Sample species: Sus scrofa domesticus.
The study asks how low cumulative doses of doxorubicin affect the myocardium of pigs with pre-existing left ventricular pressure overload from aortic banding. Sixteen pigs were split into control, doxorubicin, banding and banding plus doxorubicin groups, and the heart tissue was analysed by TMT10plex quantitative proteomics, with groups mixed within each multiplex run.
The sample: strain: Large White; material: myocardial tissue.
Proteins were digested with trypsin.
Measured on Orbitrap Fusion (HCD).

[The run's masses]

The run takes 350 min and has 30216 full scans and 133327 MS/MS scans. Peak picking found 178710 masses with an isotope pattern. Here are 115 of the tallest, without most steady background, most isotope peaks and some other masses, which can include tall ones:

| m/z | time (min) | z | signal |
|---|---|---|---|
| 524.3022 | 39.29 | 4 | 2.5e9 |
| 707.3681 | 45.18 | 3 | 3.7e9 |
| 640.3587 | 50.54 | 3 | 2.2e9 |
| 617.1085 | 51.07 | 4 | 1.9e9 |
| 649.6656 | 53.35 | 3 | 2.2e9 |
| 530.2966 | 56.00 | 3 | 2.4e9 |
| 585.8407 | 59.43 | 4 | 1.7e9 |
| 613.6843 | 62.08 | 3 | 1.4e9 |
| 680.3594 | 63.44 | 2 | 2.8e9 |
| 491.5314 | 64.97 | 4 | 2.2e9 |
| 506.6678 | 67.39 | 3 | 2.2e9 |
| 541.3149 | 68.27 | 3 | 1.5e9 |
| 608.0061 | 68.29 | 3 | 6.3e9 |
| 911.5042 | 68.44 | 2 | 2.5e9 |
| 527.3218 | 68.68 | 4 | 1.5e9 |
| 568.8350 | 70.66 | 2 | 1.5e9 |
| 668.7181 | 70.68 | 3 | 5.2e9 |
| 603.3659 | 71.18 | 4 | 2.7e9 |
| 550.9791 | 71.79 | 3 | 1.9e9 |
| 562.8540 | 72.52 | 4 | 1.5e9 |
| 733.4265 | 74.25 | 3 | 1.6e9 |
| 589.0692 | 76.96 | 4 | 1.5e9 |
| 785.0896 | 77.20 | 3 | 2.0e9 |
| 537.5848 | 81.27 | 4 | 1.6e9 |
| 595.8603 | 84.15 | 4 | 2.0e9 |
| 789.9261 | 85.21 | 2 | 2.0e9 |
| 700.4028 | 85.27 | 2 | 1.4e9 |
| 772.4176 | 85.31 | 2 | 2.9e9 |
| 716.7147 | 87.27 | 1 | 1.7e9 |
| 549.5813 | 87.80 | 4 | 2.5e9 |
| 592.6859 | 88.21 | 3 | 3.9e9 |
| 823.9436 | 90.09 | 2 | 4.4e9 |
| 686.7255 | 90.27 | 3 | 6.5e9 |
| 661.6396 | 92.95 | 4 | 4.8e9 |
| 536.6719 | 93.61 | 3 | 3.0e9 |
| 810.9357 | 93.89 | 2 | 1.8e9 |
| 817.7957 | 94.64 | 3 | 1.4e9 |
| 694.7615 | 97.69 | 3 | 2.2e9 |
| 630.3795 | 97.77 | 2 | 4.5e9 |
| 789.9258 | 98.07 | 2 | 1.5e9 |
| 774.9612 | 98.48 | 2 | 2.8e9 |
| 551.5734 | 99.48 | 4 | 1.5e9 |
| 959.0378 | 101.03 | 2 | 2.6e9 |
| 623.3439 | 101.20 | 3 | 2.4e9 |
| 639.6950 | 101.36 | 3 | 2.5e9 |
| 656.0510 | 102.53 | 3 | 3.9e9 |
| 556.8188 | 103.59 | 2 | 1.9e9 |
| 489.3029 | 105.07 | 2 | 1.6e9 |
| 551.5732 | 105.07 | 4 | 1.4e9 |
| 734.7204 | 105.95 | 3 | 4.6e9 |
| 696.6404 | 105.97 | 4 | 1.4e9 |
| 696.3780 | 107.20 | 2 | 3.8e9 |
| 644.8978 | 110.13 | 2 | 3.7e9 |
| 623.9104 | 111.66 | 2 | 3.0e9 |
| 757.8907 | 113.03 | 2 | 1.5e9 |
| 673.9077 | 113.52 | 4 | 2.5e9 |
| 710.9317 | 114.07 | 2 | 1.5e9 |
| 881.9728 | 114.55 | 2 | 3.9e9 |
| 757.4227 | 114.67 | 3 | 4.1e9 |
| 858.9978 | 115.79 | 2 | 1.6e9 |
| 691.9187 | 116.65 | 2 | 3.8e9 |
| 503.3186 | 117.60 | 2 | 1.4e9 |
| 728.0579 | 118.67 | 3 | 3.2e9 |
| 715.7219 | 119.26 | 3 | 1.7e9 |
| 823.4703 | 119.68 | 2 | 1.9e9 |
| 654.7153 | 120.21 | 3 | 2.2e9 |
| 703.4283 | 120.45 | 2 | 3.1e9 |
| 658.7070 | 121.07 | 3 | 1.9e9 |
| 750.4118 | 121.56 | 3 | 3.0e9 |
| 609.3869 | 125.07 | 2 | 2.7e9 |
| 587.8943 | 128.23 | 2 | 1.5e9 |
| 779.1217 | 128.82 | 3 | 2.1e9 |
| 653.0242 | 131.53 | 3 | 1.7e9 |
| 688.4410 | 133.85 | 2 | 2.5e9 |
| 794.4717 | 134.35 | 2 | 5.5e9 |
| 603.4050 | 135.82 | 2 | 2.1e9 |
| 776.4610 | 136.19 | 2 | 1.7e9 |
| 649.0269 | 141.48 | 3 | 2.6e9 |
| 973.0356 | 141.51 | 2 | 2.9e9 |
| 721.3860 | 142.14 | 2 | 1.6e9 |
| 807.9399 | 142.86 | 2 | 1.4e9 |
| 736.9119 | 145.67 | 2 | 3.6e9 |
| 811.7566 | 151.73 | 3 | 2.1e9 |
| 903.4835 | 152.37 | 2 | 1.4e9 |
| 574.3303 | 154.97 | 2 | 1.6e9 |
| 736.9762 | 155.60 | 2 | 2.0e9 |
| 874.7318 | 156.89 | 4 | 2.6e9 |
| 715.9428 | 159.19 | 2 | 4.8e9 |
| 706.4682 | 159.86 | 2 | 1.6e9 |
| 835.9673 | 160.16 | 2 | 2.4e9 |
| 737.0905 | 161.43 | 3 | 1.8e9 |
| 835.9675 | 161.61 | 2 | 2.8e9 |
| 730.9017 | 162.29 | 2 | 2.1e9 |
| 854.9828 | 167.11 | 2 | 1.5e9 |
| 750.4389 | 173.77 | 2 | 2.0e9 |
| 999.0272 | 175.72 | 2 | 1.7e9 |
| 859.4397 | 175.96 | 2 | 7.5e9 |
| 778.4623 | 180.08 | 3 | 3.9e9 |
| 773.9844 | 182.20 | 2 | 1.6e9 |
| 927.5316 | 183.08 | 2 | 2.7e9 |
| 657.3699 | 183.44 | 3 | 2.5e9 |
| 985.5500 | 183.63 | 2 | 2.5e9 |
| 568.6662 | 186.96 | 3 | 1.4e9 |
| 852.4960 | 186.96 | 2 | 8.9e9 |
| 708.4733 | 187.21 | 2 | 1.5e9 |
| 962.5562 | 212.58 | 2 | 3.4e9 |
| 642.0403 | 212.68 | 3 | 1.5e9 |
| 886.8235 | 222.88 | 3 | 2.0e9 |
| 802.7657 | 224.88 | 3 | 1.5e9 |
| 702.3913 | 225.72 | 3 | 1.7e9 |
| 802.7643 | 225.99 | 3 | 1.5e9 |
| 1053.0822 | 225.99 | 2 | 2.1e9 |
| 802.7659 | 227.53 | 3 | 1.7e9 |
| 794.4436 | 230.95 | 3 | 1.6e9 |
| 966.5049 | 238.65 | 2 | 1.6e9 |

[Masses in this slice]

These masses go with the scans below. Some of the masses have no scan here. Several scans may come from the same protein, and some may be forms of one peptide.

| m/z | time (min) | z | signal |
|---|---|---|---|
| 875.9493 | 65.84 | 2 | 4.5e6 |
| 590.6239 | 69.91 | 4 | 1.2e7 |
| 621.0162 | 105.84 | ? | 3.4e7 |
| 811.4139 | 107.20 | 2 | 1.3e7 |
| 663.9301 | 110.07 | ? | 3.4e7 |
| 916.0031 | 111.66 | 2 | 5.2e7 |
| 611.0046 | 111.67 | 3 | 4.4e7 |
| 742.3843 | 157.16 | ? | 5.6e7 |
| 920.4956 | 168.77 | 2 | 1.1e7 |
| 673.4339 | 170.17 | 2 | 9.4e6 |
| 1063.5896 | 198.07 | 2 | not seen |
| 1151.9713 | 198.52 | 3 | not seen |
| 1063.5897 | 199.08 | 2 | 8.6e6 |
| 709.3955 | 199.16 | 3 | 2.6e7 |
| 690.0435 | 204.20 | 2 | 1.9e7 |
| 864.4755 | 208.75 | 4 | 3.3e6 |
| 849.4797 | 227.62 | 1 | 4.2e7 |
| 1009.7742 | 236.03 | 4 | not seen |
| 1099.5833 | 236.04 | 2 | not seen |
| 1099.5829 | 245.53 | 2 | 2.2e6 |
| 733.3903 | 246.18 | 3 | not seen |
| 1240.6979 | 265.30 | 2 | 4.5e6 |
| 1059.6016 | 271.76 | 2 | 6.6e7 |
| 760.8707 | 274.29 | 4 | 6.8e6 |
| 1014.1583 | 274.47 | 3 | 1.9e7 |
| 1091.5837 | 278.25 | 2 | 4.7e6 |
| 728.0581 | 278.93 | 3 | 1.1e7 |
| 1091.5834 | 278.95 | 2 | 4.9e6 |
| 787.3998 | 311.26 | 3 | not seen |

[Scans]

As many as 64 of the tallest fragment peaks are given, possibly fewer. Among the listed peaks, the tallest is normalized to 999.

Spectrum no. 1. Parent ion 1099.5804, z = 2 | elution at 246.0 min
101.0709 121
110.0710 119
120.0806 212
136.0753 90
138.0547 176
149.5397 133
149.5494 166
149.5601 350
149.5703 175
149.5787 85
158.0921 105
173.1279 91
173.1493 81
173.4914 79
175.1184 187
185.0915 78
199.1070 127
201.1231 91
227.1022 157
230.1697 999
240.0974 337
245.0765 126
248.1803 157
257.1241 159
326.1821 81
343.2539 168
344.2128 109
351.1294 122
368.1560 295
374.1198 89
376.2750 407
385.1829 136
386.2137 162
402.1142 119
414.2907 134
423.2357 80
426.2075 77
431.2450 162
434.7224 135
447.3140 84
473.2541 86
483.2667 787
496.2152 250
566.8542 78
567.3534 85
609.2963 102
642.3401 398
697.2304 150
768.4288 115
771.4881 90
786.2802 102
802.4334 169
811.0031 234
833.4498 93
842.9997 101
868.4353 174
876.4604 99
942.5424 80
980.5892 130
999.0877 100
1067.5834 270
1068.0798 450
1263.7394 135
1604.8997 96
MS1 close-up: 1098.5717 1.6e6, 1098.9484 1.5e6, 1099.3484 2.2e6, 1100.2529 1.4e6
Assignment: [TMT6plex]-LAMQEFM[Oxidation]ILPVGAETFR
Certainty: 90%
From: phosphopyruvate hydratase (A0A4X1W8R1)
Assignments:
mz,ion
230.1697,tag ion
1068.0798,parent-64^2 isotope
1067.5834,parent-64^2
120.0806,immonium F
175.1184,y(1)
802.4334,b(5)
343.2539,b(1)
414.2907,b(2)
101.0709,immonium Q
158.0921,y(1)-17
876.4604,y(8)
423.2357,y(3)

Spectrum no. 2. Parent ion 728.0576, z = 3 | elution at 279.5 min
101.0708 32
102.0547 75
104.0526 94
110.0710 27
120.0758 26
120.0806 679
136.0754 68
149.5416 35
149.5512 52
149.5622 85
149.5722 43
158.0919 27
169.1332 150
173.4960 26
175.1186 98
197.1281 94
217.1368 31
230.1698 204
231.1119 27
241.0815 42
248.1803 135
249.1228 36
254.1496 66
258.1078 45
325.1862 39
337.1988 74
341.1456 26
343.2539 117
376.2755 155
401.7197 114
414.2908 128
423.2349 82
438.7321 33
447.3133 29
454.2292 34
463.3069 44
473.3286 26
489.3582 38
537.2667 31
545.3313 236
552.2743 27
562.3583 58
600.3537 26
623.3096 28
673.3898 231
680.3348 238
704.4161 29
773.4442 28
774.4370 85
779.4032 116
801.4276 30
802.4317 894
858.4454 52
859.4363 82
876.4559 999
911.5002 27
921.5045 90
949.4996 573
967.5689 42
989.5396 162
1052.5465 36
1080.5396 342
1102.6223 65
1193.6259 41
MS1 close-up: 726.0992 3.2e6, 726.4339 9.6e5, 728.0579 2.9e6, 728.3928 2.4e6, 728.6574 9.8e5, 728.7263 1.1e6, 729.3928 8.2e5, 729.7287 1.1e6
Compared with scan 1, this peptide measures about 16.00 Da lighter. Recurring here: that scan's b(1), b(2), b(5), y(1), y(3) and y(8).
Assignment: [TMT6plex]-LAMQEFMILPVGAETFR
Certainty: 99%
From: phosphopyruvate hydratase (A0A4X1W8R1)
Assignments:
mz,ion
876.4559,y(8)
802.4317,b(5)
120.0806,immonium F
949.4996,b(6)
1080.5396,b(7)
680.3348,y(6)
545.3313,b(3)
673.3898,b(4)
230.1698,tag ion
989.5396,y(9)
169.1332,internal PV-28
414.2908,b(2)
343.2539,b(1)
779.4032,y(7)
175.1186,y(1)
104.0526,immonium M
197.1281,internal PV
921.5045,a(6)
774.4370,a(5)
859.4363,y(8)-17
423.2349,y(3)
102.0547,immonium E
254.1496,internal PVG
1102.6223,y(10)
858.4454,y(8)-18
258.1078,internal QE
1193.6259,b(8)
325.1862,internal PVGA
1052.5465,a(7)
249.1228,internal TF
454.2292,internal PVGAE
438.7321,y(8)^2
101.0708,immonium Q
623.3096,y(5)
231.1119,internal TF-18
552.2743,y(4)
158.0919,y(1)-17

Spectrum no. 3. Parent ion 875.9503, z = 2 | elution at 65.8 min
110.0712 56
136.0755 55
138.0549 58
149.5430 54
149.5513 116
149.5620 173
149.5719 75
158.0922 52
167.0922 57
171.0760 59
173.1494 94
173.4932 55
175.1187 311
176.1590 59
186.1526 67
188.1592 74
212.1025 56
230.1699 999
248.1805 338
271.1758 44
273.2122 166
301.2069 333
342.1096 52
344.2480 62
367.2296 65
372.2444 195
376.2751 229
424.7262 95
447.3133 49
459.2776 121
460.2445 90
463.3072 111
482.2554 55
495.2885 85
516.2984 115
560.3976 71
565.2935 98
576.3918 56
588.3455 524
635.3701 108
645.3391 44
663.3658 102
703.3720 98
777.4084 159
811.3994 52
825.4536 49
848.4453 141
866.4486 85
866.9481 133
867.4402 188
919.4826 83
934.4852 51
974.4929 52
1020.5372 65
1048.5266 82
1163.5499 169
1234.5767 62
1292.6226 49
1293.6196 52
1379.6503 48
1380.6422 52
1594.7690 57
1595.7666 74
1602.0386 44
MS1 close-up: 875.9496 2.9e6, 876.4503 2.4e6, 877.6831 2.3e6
Assignment: [TMT6plex]-AASGFNAAEDAQTLR
Certainty: 99%
From: Annexin A4 (ANXA4, P08132)
Assignments:
mz,ion
230.1699,tag ion
588.3455,y(5)
301.2069,b(1)
175.1187,y(1)
372.2444,b(2)
867.4402,parent-17^2
1163.5499,b(10)
273.2122,a(1)
777.4084,b(6)
848.4453,b(7)
866.9481,parent-18^2
459.2776,b(3)
516.2984,b(4)
635.3701,a(5)
663.3658,b(5)
703.3720,y(6)
919.4826,b(8)
1048.5266,b(9)
1020.5372,a(9)
344.2480,a(2)
158.0922,y(1)-17
974.4929,y(9)
1293.6196,y(12) isotope
1380.6422,y(13) isotope
1292.6226,y(12)
1379.6503,y(13)
271.1758,y(2)-17

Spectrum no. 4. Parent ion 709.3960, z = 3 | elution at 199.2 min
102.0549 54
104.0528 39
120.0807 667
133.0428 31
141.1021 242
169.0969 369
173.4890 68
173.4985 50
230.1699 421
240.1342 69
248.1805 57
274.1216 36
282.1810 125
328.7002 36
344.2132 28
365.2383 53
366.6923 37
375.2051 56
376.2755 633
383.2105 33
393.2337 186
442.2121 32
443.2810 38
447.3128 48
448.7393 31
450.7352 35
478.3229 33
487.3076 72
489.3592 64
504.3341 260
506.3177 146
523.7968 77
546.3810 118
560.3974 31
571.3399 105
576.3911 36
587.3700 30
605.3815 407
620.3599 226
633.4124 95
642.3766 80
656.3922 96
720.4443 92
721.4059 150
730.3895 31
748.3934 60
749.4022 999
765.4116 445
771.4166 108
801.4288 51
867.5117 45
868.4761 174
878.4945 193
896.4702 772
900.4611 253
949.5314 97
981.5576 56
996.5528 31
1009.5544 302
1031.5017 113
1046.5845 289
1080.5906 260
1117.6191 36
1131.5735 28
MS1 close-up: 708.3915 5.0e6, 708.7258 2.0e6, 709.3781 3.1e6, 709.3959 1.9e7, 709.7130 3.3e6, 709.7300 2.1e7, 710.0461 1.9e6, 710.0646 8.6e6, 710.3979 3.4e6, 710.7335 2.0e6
Assignment: [TMT6plex]-YINEFLAPALC[Carbamidomethyl]TQK[TMT6plex]
Certainty: 99%
From: phosphopyruvate hydratase (A0A4X1W8R1)
Assignments:
mz,ion
749.4022,b(4)
896.4702,b(5)
120.0807,immonium F
376.2755,y(1)
765.4116,y(4)
230.1699,tag ion
605.3815,y(3)
169.0969,internal AP
1009.5544,b(6)
1046.5845,y(7)
504.3341,y(2)
1080.5906,b(7)
141.1021,internal AP-28
620.3599,b(3)
878.4945,y(5)
393.2337,b(1)
868.4761,a(5)
721.4059,a(4)
506.3177,b(2)
282.1810,internal LAP
949.5314,y(6)
523.7968,y(7)^2
487.3076,y(2)-17
240.1342,internal APA
981.5576,a(6)
102.0549,immonium E
365.2383,a(1)
274.1216,internal LC[Carbamidomethyl]
1117.6191,y(8)
383.2105,y(4)^2
478.3229,a(2)
442.2121,internal PALC[Carbamidomethyl]
133.0428,immonium C(cam)
587.3700,y(3)-18
Further peaks fit a co-eluting peptide: [TMT6plex]-NVQAEEMVEFSSGLK[TMT6plex], 3+, precursor 709.38. Ions: b(2) 443.2810, y(2) 489.3592, y(3) 546.3810, b(3) 571.3399, y(4) 633.4124, b(4) 642.3766, y(5) 720.4443, b(5) 771.4166, y(6) 867.5117, b(6) 900.4611, y(7) 996.5528, b(7) 1031.5017

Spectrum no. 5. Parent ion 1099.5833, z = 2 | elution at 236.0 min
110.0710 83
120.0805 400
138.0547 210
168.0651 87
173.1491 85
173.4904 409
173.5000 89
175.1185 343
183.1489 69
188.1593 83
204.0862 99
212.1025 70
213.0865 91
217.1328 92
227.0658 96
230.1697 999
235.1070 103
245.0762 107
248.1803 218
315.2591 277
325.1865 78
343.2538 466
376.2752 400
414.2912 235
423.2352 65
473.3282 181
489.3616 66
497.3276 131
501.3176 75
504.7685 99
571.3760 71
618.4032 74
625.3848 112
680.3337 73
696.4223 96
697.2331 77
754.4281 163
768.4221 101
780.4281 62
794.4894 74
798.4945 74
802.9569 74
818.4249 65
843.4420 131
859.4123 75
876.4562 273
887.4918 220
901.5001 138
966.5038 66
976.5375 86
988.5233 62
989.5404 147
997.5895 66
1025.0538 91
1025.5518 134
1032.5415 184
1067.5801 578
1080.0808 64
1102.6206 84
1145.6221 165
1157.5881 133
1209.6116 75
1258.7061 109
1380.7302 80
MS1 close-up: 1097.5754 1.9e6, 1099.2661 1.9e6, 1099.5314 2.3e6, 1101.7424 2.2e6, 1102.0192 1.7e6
Same precursor as scan 1, but 10 min earlier. A modification may sit on another residue here, which would move the fragments between the two sites. Recurring here: that scan's b(1), b(2), y(1), y(3) and y(8).
Assignment: [TMT6plex]-LAM[Oxidation]QEFMILPVGAETFR
Certainty: 99%
From: phosphopyruvate hydratase (A0A4X1W8R1)
Assignments:
mz,ion
230.1697,tag ion
1067.5801,parent-64^2
343.2538,b(1)
120.0805,immonium F
175.1185,y(1)
315.2591,a(1)
876.4562,y(8)
414.2912,b(2)
1032.5415,b(7)-64
1145.6221,b(8)-64
754.4281,b(5)-64
989.5404,y(9)
901.5001,b(6)-64
497.3276,b(3)-64
625.3848,b(4)-64
1258.7061,b(9)-64
1102.6206,y(10)
1380.7302,y(12)
325.1865,internal PVGA
1209.6116,b(8)
680.3337,y(6)
818.4249,b(5)
423.2352,y(3)

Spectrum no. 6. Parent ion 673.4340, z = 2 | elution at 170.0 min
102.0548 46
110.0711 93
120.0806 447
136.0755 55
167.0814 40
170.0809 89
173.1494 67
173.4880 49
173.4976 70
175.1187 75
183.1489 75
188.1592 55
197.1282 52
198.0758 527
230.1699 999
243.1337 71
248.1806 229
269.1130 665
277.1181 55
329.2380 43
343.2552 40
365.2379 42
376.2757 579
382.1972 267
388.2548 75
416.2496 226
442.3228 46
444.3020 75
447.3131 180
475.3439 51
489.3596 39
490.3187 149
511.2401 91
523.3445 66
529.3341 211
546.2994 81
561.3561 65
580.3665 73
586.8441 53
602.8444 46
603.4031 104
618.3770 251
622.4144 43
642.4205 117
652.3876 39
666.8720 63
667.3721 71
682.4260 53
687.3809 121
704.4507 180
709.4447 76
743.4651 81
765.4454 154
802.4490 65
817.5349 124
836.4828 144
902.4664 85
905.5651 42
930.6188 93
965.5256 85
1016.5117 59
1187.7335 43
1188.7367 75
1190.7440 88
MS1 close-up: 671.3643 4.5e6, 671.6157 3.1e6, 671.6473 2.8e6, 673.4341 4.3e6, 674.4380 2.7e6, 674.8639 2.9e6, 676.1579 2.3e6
Assignment: [TMT6plex]-WLITLNK[TMT6plex]
Certainty: 90%
From: Eukaryotic translation initiation factor 4E (EIF4E, A0A8D0PVK2)
Assignments:
mz,ion
230.1699,tag ion
376.2757,y(1)
416.2496,b(1)
529.3341,b(2)
704.4507,y(4)
490.3187,y(2)
817.5349,y(5)
642.4205,b(3)
603.4031,y(3)
930.6188,y(6)
743.4651,b(4)
388.2548,a(1)

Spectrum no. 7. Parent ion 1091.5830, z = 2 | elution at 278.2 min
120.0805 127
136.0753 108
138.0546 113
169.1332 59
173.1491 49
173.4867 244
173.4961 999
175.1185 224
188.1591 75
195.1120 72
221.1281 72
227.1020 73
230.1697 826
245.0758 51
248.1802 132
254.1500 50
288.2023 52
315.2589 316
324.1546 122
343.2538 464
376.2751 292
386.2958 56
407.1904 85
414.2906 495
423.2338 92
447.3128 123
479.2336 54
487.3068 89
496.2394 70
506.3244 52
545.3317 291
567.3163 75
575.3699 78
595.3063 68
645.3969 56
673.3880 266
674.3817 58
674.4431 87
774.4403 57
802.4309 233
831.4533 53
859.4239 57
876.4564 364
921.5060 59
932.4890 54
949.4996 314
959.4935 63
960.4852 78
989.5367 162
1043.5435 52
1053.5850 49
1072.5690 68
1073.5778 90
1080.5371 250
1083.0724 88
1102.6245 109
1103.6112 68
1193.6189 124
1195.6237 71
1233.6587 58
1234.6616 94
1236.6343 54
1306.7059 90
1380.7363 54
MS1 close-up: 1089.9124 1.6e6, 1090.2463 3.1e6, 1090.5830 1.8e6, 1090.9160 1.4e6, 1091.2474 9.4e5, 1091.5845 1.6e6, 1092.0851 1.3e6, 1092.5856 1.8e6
The same neutral mass as scan 2, in a different charge state. The peaks in common include that scan's b(6), b(7), b(8), y(1), y(3), y(8), y(9) and y(10).
Assignment: [TMT6plex]-LAMQEFMILPVGAETFR
Certainty: 99%
From: phosphopyruvate hydratase (A0A4X1W8R1)
Assignments:
mz,ion
230.1697,tag ion
414.2906,b(2)
343.2538,b(1)
876.4564,y(8)
315.2589,a(1)
949.4996,b(6)
545.3317,b(3)
673.3880,b(4)
1080.5371,b(7)
802.4309,b(5)
175.1185,y(1)
989.5367,y(9)
120.0805,immonium F
1193.6189,b(8)
1102.6245,y(10)
423.2338,y(3)
1306.7059,b(9)
1083.0724,parent-17^2
921.5060,a(6)
1233.6587,y(11)
774.4403,a(5)
859.4239,y(8)-17
645.3969,a(4)
386.2958,a(2)
1380.7363,y(12)
254.1500,internal PVG

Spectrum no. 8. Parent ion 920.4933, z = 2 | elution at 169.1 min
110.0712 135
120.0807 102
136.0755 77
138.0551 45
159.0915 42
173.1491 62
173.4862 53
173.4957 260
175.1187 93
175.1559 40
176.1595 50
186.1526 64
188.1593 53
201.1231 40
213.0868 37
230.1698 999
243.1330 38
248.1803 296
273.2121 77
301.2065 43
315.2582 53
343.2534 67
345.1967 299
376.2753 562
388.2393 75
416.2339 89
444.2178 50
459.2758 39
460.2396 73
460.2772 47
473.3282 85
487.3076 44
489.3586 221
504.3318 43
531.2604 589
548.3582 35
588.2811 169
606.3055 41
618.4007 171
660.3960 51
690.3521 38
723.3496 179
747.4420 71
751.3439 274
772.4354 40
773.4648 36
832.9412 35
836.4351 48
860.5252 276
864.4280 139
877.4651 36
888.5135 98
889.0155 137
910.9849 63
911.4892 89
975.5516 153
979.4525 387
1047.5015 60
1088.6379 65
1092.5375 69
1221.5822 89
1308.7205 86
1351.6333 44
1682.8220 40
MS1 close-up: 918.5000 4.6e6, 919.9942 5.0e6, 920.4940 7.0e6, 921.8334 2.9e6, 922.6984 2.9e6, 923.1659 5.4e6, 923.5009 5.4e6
Assignment: [TMT6plex]-DAGDYLC[Carbamidomethyl]VARNK[TMT6plex]
Certainty: 70%
From: Ig-like domain-containing protein (LOC100519997, A0A8D1JJK4), if the peptide is right
Assignments:
mz,ion
230.1698,tag ion
376.2753,y(1)
345.1967,b(1)
751.3439,b(5)
723.3496,a(5)
588.2811,b(4)
864.4280,b(6)
911.4892,parent-18^2
416.2339,b(2)
136.0755,immonium Y
388.2393,a(2)
836.4351,a(6)

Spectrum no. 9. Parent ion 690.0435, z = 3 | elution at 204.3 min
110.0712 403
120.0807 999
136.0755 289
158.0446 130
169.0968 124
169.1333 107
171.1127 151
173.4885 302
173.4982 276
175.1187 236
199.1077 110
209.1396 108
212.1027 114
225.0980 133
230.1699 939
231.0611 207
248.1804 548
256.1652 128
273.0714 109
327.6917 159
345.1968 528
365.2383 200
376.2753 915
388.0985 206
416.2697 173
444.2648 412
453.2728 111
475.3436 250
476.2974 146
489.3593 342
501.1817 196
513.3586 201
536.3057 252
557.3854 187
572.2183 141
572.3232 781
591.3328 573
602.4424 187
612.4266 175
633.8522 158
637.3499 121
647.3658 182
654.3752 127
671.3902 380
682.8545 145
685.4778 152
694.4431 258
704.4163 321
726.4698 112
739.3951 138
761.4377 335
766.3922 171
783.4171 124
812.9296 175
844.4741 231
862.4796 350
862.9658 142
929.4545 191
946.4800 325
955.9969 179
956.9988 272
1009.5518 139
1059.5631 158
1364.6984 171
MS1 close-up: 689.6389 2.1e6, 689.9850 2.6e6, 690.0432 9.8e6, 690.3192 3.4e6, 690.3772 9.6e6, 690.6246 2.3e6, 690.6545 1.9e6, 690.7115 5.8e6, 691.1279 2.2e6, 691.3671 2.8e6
Assignment: unknown

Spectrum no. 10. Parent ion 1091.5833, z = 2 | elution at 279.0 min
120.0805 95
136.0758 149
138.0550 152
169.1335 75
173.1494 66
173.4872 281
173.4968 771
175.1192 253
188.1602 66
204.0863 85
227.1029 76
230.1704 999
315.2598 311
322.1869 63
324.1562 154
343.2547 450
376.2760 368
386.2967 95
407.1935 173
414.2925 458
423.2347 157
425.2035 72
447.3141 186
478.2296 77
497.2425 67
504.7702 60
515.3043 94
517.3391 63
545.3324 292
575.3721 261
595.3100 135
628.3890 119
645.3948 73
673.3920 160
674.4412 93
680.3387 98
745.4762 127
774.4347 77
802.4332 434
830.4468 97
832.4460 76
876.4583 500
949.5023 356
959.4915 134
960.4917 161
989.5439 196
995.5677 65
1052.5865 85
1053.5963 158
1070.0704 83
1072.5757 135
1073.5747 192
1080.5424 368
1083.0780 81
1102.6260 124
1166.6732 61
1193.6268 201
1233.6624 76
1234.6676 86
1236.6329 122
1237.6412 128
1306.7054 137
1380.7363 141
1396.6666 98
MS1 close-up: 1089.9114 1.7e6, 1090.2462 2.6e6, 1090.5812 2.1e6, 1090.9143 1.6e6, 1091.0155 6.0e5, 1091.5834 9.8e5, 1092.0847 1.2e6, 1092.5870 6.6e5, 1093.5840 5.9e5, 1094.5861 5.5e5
The same precursor as scan 7. Shared peaks include scan 7's b(9), y(1), y(3), y(8), y(9), y(10), y(11) and y(12).
Assignment: [TMT6plex]-LAMQEFMILPVGAETFR
Certainty: 99%
From: phosphopyruvate hydratase (A0A4X1W8R1)
Assignments:
mz,ion
230.1704,tag ion
876.4583,y(8)
414.2925,b(2)
343.2547,b(1)
802.4332,b(5)
1080.5424,b(7)
949.5023,b(6)
315.2598,a(1)
545.3324,b(3)
175.1192,y(1)
1193.6268,b(8)
989.5439,y(9)
673.3920,b(4)
423.2347,y(3)
1380.7363,y(12)
1306.7054,b(9)
1102.6260,y(10)
680.3387,y(6)
386.2967,a(2)
120.0805,immonium F
1234.6676,y(11) isotope
1083.0780,parent-17^2
774.4347,a(5)
1233.6624,y(11)
645.3948,a(4)
517.3391,a(3)
322.1869,y(2)

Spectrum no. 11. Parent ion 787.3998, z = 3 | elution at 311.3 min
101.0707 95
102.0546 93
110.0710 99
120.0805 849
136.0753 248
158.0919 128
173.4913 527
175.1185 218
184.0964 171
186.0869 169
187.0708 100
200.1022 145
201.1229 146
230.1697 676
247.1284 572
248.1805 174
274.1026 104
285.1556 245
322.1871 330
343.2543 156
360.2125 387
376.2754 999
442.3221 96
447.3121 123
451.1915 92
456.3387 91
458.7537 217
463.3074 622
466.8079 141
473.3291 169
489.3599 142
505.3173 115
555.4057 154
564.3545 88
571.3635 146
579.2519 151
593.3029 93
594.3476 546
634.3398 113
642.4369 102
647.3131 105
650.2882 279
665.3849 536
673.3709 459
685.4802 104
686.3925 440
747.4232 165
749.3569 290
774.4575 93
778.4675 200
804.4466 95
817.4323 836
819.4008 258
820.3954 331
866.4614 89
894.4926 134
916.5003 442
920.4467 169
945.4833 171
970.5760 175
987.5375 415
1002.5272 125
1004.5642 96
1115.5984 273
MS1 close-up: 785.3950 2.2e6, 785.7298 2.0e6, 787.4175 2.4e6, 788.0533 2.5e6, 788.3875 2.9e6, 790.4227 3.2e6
Assignment: not identified

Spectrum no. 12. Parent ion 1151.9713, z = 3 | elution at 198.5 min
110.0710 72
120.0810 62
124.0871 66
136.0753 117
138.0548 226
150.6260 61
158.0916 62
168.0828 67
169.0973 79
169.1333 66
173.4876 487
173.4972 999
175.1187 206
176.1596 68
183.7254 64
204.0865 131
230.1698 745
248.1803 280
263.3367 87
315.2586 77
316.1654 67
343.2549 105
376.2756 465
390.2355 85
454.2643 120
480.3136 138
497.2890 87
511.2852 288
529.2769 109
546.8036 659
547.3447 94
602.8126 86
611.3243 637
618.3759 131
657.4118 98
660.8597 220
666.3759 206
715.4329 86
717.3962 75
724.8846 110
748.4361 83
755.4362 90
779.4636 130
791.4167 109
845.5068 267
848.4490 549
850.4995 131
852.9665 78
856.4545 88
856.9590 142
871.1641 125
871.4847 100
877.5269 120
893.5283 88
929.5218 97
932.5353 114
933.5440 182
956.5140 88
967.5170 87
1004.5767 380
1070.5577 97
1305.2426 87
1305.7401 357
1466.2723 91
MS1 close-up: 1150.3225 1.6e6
Assignment: [TMT6plex]-HIADLAGNAEVILPVPAFNVINGGSHAGNK[TMT6plex]
Certainty: 98%
From: phosphopyruvate hydratase (A0A4X1W8R1)
Assignments:
mz,ion
230.1698,tag ion
546.8036,b(9)^2
611.3243,b(10)^2
376.2756,y(1)
511.2852,b(8)^2
660.8597,b(11)^2
666.3759,b(4)
856.9590,y(15)^2 isotope
480.3136,b(2)
850.4995,b(6)
618.3759,y(4)
779.4636,b(5)
454.2643,b(7)^2
529.2769,internal PAFNV
1070.5577,y(9)
547.3447,y(3)
755.4362,y(5)
856.4545,y(15)^2
956.5140,y(8)
602.8126,b(10)-17^2
390.2355,b(5)^2
717.3962,b(12)^2
110.0710,immonium H
316.1654,internal PAF
120.0810,immonium F

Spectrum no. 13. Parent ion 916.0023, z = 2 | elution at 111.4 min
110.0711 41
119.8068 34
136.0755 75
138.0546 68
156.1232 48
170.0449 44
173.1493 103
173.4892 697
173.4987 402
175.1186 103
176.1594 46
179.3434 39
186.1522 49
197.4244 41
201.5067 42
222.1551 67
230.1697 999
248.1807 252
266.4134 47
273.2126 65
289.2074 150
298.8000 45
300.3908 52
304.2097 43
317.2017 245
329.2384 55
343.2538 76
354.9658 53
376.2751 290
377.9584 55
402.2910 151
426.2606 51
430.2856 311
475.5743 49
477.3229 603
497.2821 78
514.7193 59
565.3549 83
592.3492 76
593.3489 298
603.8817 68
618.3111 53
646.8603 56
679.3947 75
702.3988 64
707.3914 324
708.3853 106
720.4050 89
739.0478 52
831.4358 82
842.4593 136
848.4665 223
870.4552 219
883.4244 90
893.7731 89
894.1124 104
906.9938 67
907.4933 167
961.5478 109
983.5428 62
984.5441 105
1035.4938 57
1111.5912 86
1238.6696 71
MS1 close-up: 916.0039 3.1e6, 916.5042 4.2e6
Assignment: [TMT6plex]-SLYNYIQQDTK[TMT6plex]
Certainty: 99%
From: Annexin A2 (ANXA2, P19620)
Assignments:
mz,ion
230.1697,tag ion
477.3229,y(2)
707.3914,b(4)
430.2856,b(2)
593.3489,b(3)
376.2751,y(1)
317.2017,b(1)
848.4665,y(5)
870.4552,b(5)
907.4933,parent-17^2
402.2910,a(2)
289.2074,a(1)
842.4593,a(5)
961.5478,y(6)
720.4050,y(4)
1111.5912,b(7)
565.3549,a(3)
831.4358,y(5)-17
592.3492,y(3)
136.0755,immonium Y
679.3947,a(4)
906.9938,parent-18^2
702.3988,y(4)-18
983.5428,b(6)

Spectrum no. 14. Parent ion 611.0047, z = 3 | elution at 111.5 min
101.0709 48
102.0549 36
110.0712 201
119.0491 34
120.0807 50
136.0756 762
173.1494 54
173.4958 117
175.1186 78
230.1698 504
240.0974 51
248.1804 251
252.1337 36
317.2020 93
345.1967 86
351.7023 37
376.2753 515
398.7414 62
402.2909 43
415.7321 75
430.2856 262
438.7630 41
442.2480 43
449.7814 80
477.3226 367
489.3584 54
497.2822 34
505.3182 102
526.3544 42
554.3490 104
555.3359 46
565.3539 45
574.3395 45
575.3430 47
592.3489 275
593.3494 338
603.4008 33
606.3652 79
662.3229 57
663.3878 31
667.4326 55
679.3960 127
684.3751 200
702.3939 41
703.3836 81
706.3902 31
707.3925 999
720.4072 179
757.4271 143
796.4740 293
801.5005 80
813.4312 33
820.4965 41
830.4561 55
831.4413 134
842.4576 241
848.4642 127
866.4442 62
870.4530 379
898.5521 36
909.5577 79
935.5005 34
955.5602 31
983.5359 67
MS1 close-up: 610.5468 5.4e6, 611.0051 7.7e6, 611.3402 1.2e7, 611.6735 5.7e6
The same neutral mass as scan 13, in a different charge state and at about the same time. Shared peaks include scan 13's b(4), b(5), b(6), y(1), y(2), y(3), y(4) and y(5).
Assignment: [TMT6plex]-SLYNYIQQDTK[TMT6plex]
Certainty: 99%
From: Annexin A2 (ANXA2, P19620)
Assignments:
mz,ion
707.3925,b(4)
136.0756,immonium Y
376.2753,y(1)
230.1698,tag ion
870.4530,b(5)
477.3226,y(2)
593.3494,b(3)
592.3489,y(3)
430.2856,b(2)
842.4576,a(5)
720.4072,y(4)
831.4413,y(5)-17
848.4642,y(5)
679.3960,a(4)
317.2020,b(1)
703.3836,y(4)-17
415.7321,y(5)-18^2
983.5359,b(6)
830.4561,y(5)-18
101.0709,immonium Q
575.3430,b(3)-18
565.3539,a(3)
574.3395,y(3)-18
402.2909,a(2)
702.3939,y(4)-18
351.7023,y(4)-18^2
Further peaks fit a co-eluting peptide: [TMT6plex]-DPIEPPGPPTNLK[TMT6plex], 3+, precursor 611.69. Ions: b(2) 442.2480, y(2) 489.3584, b(3) 555.3359, y(3) 603.4008, b(4) 684.3751, y(5) 801.5005, y(6) 898.5521, b(7) 935.5005

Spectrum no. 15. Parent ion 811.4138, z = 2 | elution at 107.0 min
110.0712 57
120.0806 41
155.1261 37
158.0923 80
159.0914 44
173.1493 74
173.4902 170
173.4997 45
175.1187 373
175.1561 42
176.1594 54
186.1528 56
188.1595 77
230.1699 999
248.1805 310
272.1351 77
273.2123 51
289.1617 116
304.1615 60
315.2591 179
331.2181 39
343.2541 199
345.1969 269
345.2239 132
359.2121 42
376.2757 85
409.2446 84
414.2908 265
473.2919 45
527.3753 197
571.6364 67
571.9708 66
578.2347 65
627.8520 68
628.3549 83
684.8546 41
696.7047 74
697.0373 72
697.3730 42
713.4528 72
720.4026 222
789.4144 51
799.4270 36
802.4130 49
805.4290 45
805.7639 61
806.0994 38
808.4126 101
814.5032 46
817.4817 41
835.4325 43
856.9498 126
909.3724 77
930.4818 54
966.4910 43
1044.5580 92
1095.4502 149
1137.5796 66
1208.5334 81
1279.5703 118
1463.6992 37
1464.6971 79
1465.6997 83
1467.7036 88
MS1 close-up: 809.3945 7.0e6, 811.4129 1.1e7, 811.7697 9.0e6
Assignment: [TMT6plex]-IAIWTTEC[Carbamidomethyl]ENR
Certainty: 99%
From: Eukaryotic translation initiation factor 4E (EIF4E, A0A8D0PVK2)
Assignments:
mz,ion
230.1699,tag ion
175.1187,y(1)
414.2908,b(2)
343.2541,b(1)
527.3753,b(3)
315.2591,a(1)
1095.4502,y(8)
1279.5703,y(10)
289.1617,y(2)
1208.5334,y(9)
158.0923,y(1)-17
909.3724,y(7)
272.1351,y(2)-17
713.4528,b(4)
578.2347,y(4)
802.4130,parent-18^2
814.5032,b(5)
159.0914,immonium W

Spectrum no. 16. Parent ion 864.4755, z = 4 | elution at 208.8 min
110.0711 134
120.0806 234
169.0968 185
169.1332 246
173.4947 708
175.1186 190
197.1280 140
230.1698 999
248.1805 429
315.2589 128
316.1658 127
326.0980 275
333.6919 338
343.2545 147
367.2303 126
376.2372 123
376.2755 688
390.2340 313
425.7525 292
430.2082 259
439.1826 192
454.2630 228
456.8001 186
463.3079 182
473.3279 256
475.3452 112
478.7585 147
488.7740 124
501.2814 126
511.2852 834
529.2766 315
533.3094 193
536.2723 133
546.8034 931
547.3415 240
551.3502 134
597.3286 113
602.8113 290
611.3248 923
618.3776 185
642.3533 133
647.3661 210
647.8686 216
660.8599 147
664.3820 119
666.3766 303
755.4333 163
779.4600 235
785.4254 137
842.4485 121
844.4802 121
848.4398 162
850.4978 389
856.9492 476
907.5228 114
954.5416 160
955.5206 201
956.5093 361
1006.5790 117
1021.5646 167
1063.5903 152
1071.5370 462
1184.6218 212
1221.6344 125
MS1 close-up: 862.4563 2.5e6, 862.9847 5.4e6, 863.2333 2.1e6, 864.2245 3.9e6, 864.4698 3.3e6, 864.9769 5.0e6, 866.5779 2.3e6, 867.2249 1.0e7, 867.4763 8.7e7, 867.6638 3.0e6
Compared with scan 12, this peptide measures about 0.98 Da heavier. Shared peaks include that scan's b(9)^2, b(10)^2, b(11)^2, y(1), y(3), y(4), y(5) and y(8). Shifted by that mass, divided by the ion's charge: that scan's y(9) to 1071.5370, y(15)^2 to 856.9492.
Assignment: [TMT6plex]-HIADLAGNAEVILPVPAFNVIN[Deamidated]GGSHAGNK[TMT6plex]
Certainty: 99%
From: phosphopyruvate hydratase (A0A4X1W8R1)
Assignments:
mz,ion
230.1698,tag ion
546.8034,b(9)^2
611.3248,b(10)^2
511.2852,b(8)^2
376.2755,y(1)
856.9492,y(15)^2
1071.5370,y(9)
850.4978,b(6)
956.5093,y(8)
333.6919,b(4)^2
529.2766,internal PAFNV
390.2340,b(5)^2
666.3766,b(4)
425.7525,b(6)^2
602.8113,b(10)-17^2
430.2082,internal PAFN
169.1332,internal PV-28
547.3415,y(3)
779.4600,b(5)
120.0806,immonium F
454.2630,b(7)^2
1184.6218,y(10)
169.0968,internal PA
618.3776,y(4)
1021.5646,b(8)
755.4333,y(5)
848.4398,y(15)-17^2
660.8599,b(11)^2
478.7585,y(8)^2
197.1280,internal PV
110.0711,immonium H
551.3502,b(3)
642.3533,y(11)^2
536.2723,y(9)^2
316.1658,internal PAF
367.2303,b(1)
1221.6344,b(10)
907.5228,b(7)

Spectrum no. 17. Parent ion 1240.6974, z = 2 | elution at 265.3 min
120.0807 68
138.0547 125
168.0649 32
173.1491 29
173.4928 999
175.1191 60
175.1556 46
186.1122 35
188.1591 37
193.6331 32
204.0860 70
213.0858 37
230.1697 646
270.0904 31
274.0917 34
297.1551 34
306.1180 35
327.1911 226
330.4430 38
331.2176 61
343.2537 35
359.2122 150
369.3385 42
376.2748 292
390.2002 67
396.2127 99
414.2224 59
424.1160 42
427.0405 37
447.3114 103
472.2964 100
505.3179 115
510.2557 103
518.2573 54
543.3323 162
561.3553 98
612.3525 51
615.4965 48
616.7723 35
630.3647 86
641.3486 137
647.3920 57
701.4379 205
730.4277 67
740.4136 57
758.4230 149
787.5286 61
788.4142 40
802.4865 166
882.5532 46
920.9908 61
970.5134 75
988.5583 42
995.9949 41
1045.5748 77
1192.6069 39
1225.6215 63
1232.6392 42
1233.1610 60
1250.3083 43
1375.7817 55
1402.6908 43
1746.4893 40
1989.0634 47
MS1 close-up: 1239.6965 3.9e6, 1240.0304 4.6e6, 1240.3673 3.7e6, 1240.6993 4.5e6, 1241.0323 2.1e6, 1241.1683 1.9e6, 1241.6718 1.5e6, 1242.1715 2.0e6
Assignment: none found
A peptide near this m/z would explain some peaks: [TMT6plex]-ELASQPDVDGFLVGGASLK[TMT6plex]PEFVDIINAK[TMT6plex], 3+, precursor 1239.70. Ions: y(1) 376.2748, y(2) 447.3114, b(2) 472.2964, b(3) 543.3323, y(3) 561.3553, b(4) 630.3647, b(5) 758.4230, y(5) 787.5286

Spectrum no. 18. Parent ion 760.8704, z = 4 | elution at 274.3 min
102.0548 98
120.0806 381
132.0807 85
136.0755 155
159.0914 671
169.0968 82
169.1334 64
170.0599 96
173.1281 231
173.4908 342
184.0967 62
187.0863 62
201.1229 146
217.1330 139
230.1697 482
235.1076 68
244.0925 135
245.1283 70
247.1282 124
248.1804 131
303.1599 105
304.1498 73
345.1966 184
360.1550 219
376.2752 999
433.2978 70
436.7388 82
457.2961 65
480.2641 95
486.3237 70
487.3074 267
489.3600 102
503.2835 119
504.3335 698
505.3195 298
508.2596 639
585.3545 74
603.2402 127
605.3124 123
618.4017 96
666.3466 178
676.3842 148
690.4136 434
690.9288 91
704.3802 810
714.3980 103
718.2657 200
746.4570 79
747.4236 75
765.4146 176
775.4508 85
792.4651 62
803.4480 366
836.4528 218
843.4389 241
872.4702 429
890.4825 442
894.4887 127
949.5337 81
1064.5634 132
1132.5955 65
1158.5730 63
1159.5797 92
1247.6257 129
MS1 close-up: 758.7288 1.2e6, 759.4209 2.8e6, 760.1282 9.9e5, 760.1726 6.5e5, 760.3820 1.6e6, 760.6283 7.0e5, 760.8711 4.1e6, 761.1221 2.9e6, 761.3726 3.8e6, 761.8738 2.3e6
Assignment: [TMT6plex]-DYPVVSIEDPFDQDDWEAWQK[TMT6plex]
Certainty: 95%
From: phosphopyruvate hydratase (A0A4X1W8R1)
Assignments:
mz,ion
376.2752,y(1)
704.3802,b(4)
504.3335,y(2)
159.0914,immonium W
508.2596,b(2)
230.1697,tag ion
890.4825,b(6)
690.4136,y(3)
872.4702,b(6)-18
120.0806,immonium F
803.4480,b(5)
487.3074,y(2)-17
173.1281,internal SI-28
360.1550,internal DPF
718.2657,internal PFDQDD
345.1966,b(1)
136.0755,immonium Y
676.3842,a(4)
201.1229,internal SI
217.1330,internal PF-28
244.0925,internal DQ
1247.6257,b(9)
603.2402,internal PFDQD
605.3124,b(3)
102.0548,immonium E
480.2641,a(2)
775.4508,a(5)
486.3237,y(2)-18
245.1283,internal PF

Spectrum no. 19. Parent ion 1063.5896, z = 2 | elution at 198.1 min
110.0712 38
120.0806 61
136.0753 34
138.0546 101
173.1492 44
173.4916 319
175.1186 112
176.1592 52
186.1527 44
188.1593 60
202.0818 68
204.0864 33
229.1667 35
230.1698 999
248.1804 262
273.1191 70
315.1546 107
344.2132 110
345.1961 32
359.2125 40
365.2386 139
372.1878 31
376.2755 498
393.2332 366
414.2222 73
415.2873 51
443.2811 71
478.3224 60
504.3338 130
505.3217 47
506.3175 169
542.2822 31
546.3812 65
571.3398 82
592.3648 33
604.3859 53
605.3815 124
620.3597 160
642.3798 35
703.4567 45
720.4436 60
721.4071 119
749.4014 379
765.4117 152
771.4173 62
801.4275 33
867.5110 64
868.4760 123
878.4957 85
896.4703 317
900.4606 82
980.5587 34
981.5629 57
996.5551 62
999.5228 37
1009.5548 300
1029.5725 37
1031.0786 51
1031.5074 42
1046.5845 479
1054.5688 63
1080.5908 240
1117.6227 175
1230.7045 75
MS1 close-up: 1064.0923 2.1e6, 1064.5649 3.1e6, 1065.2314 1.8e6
Same neutral mass as scan 4, in a different charge state. Shared peaks include scan 4's b(7), y(1), y(2), y(3), y(4), y(5), y(7) and y(8).
Assignment: [TMT6plex]-YINEFLAPALC[Carbamidomethyl]TQK[TMT6plex]
Certainty: 99%
From: phosphopyruvate hydratase (A0A4X1W8R1)
Assignments:
mz,ion
230.1698,tag ion
376.2755,y(1)
1046.5845,y(7)
749.4014,b(4)
393.2332,b(1)
896.4703,b(5)
1009.5548,b(6)
1080.5908,b(7)
1117.6227,y(8)
506.3175,b(2)
620.3597,b(3)
765.4117,y(4)
365.2386,a(1)
504.3338,y(2)
605.3815,y(3)
868.4760,a(5)
721.4071,a(4)
878.4957,y(5)
1230.7045,y(9)
120.0806,immonium F
478.3224,a(2)
981.5629,a(6)
136.0753,immonium Y
592.3648,a(3)

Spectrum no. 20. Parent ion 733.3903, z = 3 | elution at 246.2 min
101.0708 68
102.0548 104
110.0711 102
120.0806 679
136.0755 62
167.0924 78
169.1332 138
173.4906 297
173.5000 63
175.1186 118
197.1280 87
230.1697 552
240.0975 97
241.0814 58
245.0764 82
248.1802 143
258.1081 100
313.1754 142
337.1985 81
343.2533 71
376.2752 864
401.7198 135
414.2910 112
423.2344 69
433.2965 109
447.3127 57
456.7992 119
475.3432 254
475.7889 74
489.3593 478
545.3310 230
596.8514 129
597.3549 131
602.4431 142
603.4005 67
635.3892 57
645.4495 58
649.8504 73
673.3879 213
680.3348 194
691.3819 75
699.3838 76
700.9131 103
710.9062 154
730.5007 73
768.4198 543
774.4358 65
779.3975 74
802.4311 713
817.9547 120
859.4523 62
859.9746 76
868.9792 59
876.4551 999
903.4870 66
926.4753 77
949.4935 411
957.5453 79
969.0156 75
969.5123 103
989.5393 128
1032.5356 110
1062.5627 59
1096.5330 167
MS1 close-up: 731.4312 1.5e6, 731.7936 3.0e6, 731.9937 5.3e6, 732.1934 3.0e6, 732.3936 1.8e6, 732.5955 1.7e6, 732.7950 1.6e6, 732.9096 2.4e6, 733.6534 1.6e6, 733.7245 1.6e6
Same neutral mass as scan 1, in a different charge state and at about the same time. The peaks in common include that scan's b(1), b(2), b(5), y(1), y(3) and y(8).
Assignment: [TMT6plex]-LAMQEFM[Oxidation]ILPVGAETFR
Certainty: 99%
From: phosphopyruvate hydratase (A0A4X1W8R1)
Assignments:
mz,ion
876.4551,y(8)
802.4311,b(5)
120.0806,immonium F
230.1697,tag ion
949.4935,b(6)
545.3310,b(3)
673.3879,b(4)
680.3348,y(6)
1096.5330,b(7)
989.5393,y(9)
175.1186,y(1)
414.2910,b(2)
1032.5356,b(7)-64
102.0548,immonium E
258.1081,internal GAE
240.0975,internal GAE-18
779.3975,y(7)
343.2533,b(1)
423.2344,y(3)
101.0708,immonium Q
774.4358,a(5)

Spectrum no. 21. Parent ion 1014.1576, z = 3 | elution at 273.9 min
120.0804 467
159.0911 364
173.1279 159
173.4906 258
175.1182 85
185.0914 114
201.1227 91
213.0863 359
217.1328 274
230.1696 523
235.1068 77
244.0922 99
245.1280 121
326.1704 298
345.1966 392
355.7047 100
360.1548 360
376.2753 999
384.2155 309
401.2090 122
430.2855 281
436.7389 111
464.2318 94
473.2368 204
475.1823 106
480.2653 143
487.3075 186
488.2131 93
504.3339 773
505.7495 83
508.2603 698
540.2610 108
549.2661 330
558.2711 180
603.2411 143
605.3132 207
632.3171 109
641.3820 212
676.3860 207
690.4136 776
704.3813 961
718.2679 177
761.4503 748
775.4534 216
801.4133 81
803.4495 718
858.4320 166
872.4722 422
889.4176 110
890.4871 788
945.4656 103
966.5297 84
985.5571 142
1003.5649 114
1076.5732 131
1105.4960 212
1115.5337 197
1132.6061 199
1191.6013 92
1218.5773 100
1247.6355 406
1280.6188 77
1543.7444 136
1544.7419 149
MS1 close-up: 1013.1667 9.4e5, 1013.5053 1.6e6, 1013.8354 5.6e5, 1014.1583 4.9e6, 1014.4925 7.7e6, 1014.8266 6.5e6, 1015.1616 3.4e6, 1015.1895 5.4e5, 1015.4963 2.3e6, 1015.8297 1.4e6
Same neutral mass as scan 18, in a different charge state and at about the same time. The peaks in common include scan 18's b(3), b(4), b(5), b(6), b(9), y(1), y(2) and y(3).
Assignment: [TMT6plex]-DYPVVSIEDPFDQDDWEAWQK[TMT6plex]
Certainty: 98%
From: phosphopyruvate hydratase (A0A4X1W8R1)
Assignments:
mz,ion
376.2753,y(1)
704.3813,b(4)
890.4871,b(6)
690.4136,y(3)
504.3339,y(2)
761.4503,y(4)
803.4495,b(5)
508.2603,b(2)
230.1696,tag ion
120.0804,immonium F
872.4722,b(6)-18
1247.6355,b(9)
345.1966,b(1)
159.0911,immonium W
360.1548,internal DPF
213.0863,internal DP
217.1328,internal PF-28
775.4534,a(5)
676.3860,a(4)
605.3132,b(3)
1132.6061,b(8)
487.3075,y(2)-17
718.2679,internal PFDQDD
173.1279,internal SI-28
603.2411,internal PFDQD
480.2653,a(2)
985.5571,b(7)-18
1076.5732,y(6)
245.1280,internal PF
185.0914,internal DP-28
1003.5649,b(7)
475.1823,internal DPFD
1218.5773,y(18)^2
244.0922,internal DQ
488.2131,internal PFDQ
1191.6013,y(7)
201.1227,internal SI

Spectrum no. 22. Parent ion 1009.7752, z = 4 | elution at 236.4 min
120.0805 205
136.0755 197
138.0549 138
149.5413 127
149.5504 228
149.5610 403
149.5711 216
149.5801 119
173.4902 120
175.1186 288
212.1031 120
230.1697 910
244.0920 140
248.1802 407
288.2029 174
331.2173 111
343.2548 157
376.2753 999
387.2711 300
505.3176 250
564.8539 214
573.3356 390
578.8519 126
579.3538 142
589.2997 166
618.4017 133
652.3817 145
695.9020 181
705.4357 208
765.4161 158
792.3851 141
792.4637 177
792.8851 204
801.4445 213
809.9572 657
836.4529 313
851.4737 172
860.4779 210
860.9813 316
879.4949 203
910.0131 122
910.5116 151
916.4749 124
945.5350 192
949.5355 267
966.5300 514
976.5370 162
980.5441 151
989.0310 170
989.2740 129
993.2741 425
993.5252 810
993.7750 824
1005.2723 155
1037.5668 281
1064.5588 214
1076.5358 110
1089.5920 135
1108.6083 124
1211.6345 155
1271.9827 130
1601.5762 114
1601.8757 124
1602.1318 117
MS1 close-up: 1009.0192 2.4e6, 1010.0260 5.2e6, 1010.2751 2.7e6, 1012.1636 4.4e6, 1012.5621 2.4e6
Assignment: unidentified

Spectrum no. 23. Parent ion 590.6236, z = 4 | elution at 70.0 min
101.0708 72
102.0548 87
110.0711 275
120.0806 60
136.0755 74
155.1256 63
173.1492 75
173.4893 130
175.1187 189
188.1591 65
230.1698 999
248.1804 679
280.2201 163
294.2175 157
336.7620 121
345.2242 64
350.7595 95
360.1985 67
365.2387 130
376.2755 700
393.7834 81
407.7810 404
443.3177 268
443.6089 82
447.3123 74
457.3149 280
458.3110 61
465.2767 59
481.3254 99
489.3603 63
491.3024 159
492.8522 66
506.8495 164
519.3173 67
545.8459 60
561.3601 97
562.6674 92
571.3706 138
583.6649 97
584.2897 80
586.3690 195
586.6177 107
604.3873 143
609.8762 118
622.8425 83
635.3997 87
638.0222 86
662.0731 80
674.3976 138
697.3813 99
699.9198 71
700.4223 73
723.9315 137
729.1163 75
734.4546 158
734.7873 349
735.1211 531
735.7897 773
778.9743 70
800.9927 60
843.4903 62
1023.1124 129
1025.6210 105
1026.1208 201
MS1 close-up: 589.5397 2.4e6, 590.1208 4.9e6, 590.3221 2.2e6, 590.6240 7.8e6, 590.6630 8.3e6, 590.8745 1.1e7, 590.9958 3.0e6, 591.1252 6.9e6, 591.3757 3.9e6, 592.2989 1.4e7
Assignment: [TMT6plex]-K[TMT6plex]LNVVEQEK[TMT6plex]IDK[TMT6plex]
Certainty: 99%
From: phosphopyruvate hydratase (A0A4X1W8R1)
Assignments:
mz,ion
230.1698,tag ion
376.2755,y(1)
407.7810,b(3)^2
457.3149,b(4)^2
586.3690,parent-17^4
506.8495,b(5)^2
491.3024,y(2)
294.2175,b(1)^2
604.3873,y(3)
674.3976,y(7)^2
571.3706,b(6)^2
723.9315,y(8)^2
609.8762,y(6)^2
586.6177,parent-17^4 isotope
481.3254,y(4)^2
350.7595,b(2)^2
635.3997,b(7)^2
102.0548,immonium E
662.0731,b(11)^3
700.4223,b(8)^2 isotope
101.0708,immonium Q
699.9198,b(8)^2
545.8459,y(5)^2

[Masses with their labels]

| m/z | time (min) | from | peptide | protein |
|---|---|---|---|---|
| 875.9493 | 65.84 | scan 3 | [TMT6plex]-AASGFNAAEDAQTLR | ANXA4 |
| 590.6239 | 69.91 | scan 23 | [TMT6plex]-K[TMT6plex]LNVVEQEK[TMT6plex]IDK[TMT6plex] | phosphopyruvate hydratase (A0A4X1W8R1) |
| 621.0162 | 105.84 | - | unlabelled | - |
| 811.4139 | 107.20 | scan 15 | [TMT6plex]-IAIWTTEC[Carbamidomethyl]ENR | EIF4E |
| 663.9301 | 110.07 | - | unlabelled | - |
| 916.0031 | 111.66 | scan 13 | [TMT6plex]-SLYNYIQQDTK[TMT6plex] | ANXA2 |
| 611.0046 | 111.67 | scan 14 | [TMT6plex]-SLYNYIQQDTK[TMT6plex] | ANXA2 |
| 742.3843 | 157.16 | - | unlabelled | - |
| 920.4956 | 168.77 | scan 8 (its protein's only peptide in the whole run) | [TMT6plex]-DAGDYLC[Carbamidomethyl]VARNK[TMT6plex] (uncertain) | Ig-like domain-containing protein (A0A8D1JJK4), if the peptide is right (rests on one peptide) |
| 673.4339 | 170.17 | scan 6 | [TMT6plex]-WLITLNK[TMT6plex] | EIF4E |
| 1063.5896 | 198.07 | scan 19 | [TMT6plex]-YINEFLAPALC[Carbamidomethyl]TQK[TMT6plex] | phosphopyruvate hydratase (A0A4X1W8R1) |
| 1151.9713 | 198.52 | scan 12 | [TMT6plex]-HIADLAGNAEVILPVPAFNVINGGSHAGNK[TMT6plex] | phosphopyruvate hydratase (A0A4X1W8R1) |
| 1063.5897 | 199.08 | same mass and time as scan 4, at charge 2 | [TMT6plex]-YINEFLAPALC[Carbamidomethyl]TQK[TMT6plex] | phosphopyruvate hydratase (A0A4X1W8R1) |
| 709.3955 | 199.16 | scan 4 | [TMT6plex]-YINEFLAPALC[Carbamidomethyl]TQK[TMT6plex] | phosphopyruvate hydratase (A0A4X1W8R1) |
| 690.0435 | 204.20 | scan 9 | unlabelled | - |
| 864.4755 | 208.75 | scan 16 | [TMT6plex]-HIADLAGNAEVILPVPAFNVIN[Deamidated]GGSHAGNK[TMT6plex] | phosphopyruvate hydratase (A0A4X1W8R1) |
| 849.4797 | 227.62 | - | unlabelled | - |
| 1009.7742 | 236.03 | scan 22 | unlabelled | - |
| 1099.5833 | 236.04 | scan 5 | [TMT6plex]-LAM[Oxidation]QEFMILPVGAETFR | phosphopyruvate hydratase (A0A4X1W8R1) |
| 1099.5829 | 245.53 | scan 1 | [TMT6plex]-LAMQEFM[Oxidation]ILPVGAETFR | phosphopyruvate hydratase (A0A4X1W8R1) |
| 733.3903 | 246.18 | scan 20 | [TMT6plex]-LAMQEFM[Oxidation]ILPVGAETFR | phosphopyruvate hydratase (A0A4X1W8R1) |
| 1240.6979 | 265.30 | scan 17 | unlabelled | - |
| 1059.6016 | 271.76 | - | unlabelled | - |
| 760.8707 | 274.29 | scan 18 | [TMT6plex]-DYPVVSIEDPFDQDDWEAWQK[TMT6plex] | phosphopyruvate hydratase (A0A4X1W8R1) |
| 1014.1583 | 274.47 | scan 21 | [TMT6plex]-DYPVVSIEDPFDQDDWEAWQK[TMT6plex] | phosphopyruvate hydratase (A0A4X1W8R1) |
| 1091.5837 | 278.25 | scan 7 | [TMT6plex]-LAMQEFMILPVGAETFR | phosphopyruvate hydratase (A0A4X1W8R1) |
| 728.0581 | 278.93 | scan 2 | [TMT6plex]-LAMQEFMILPVGAETFR | phosphopyruvate hydratase (A0A4X1W8R1) |
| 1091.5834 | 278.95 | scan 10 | [TMT6plex]-LAMQEFMILPVGAETFR | phosphopyruvate hydratase (A0A4X1W8R1) |
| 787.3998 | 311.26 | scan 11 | unlabelled | - |

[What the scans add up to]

- Scans 1, 2, 4, 5, 7, 10, 12, 16, 18, 19, 20, 21 and 23: 5 peptides of phosphopyruvate hydratase (A0A4X1W8R1). These scans cover residues 223-247, 288-334 and 441-461 of its 589 residues.
- Scans 6 and 15: 2 peptides of Eukaryotic translation initiation factor 4E (EIF4E, A0A8D0PVK2). These scans cover residues 171-177 and 221-231 of its 275 residues.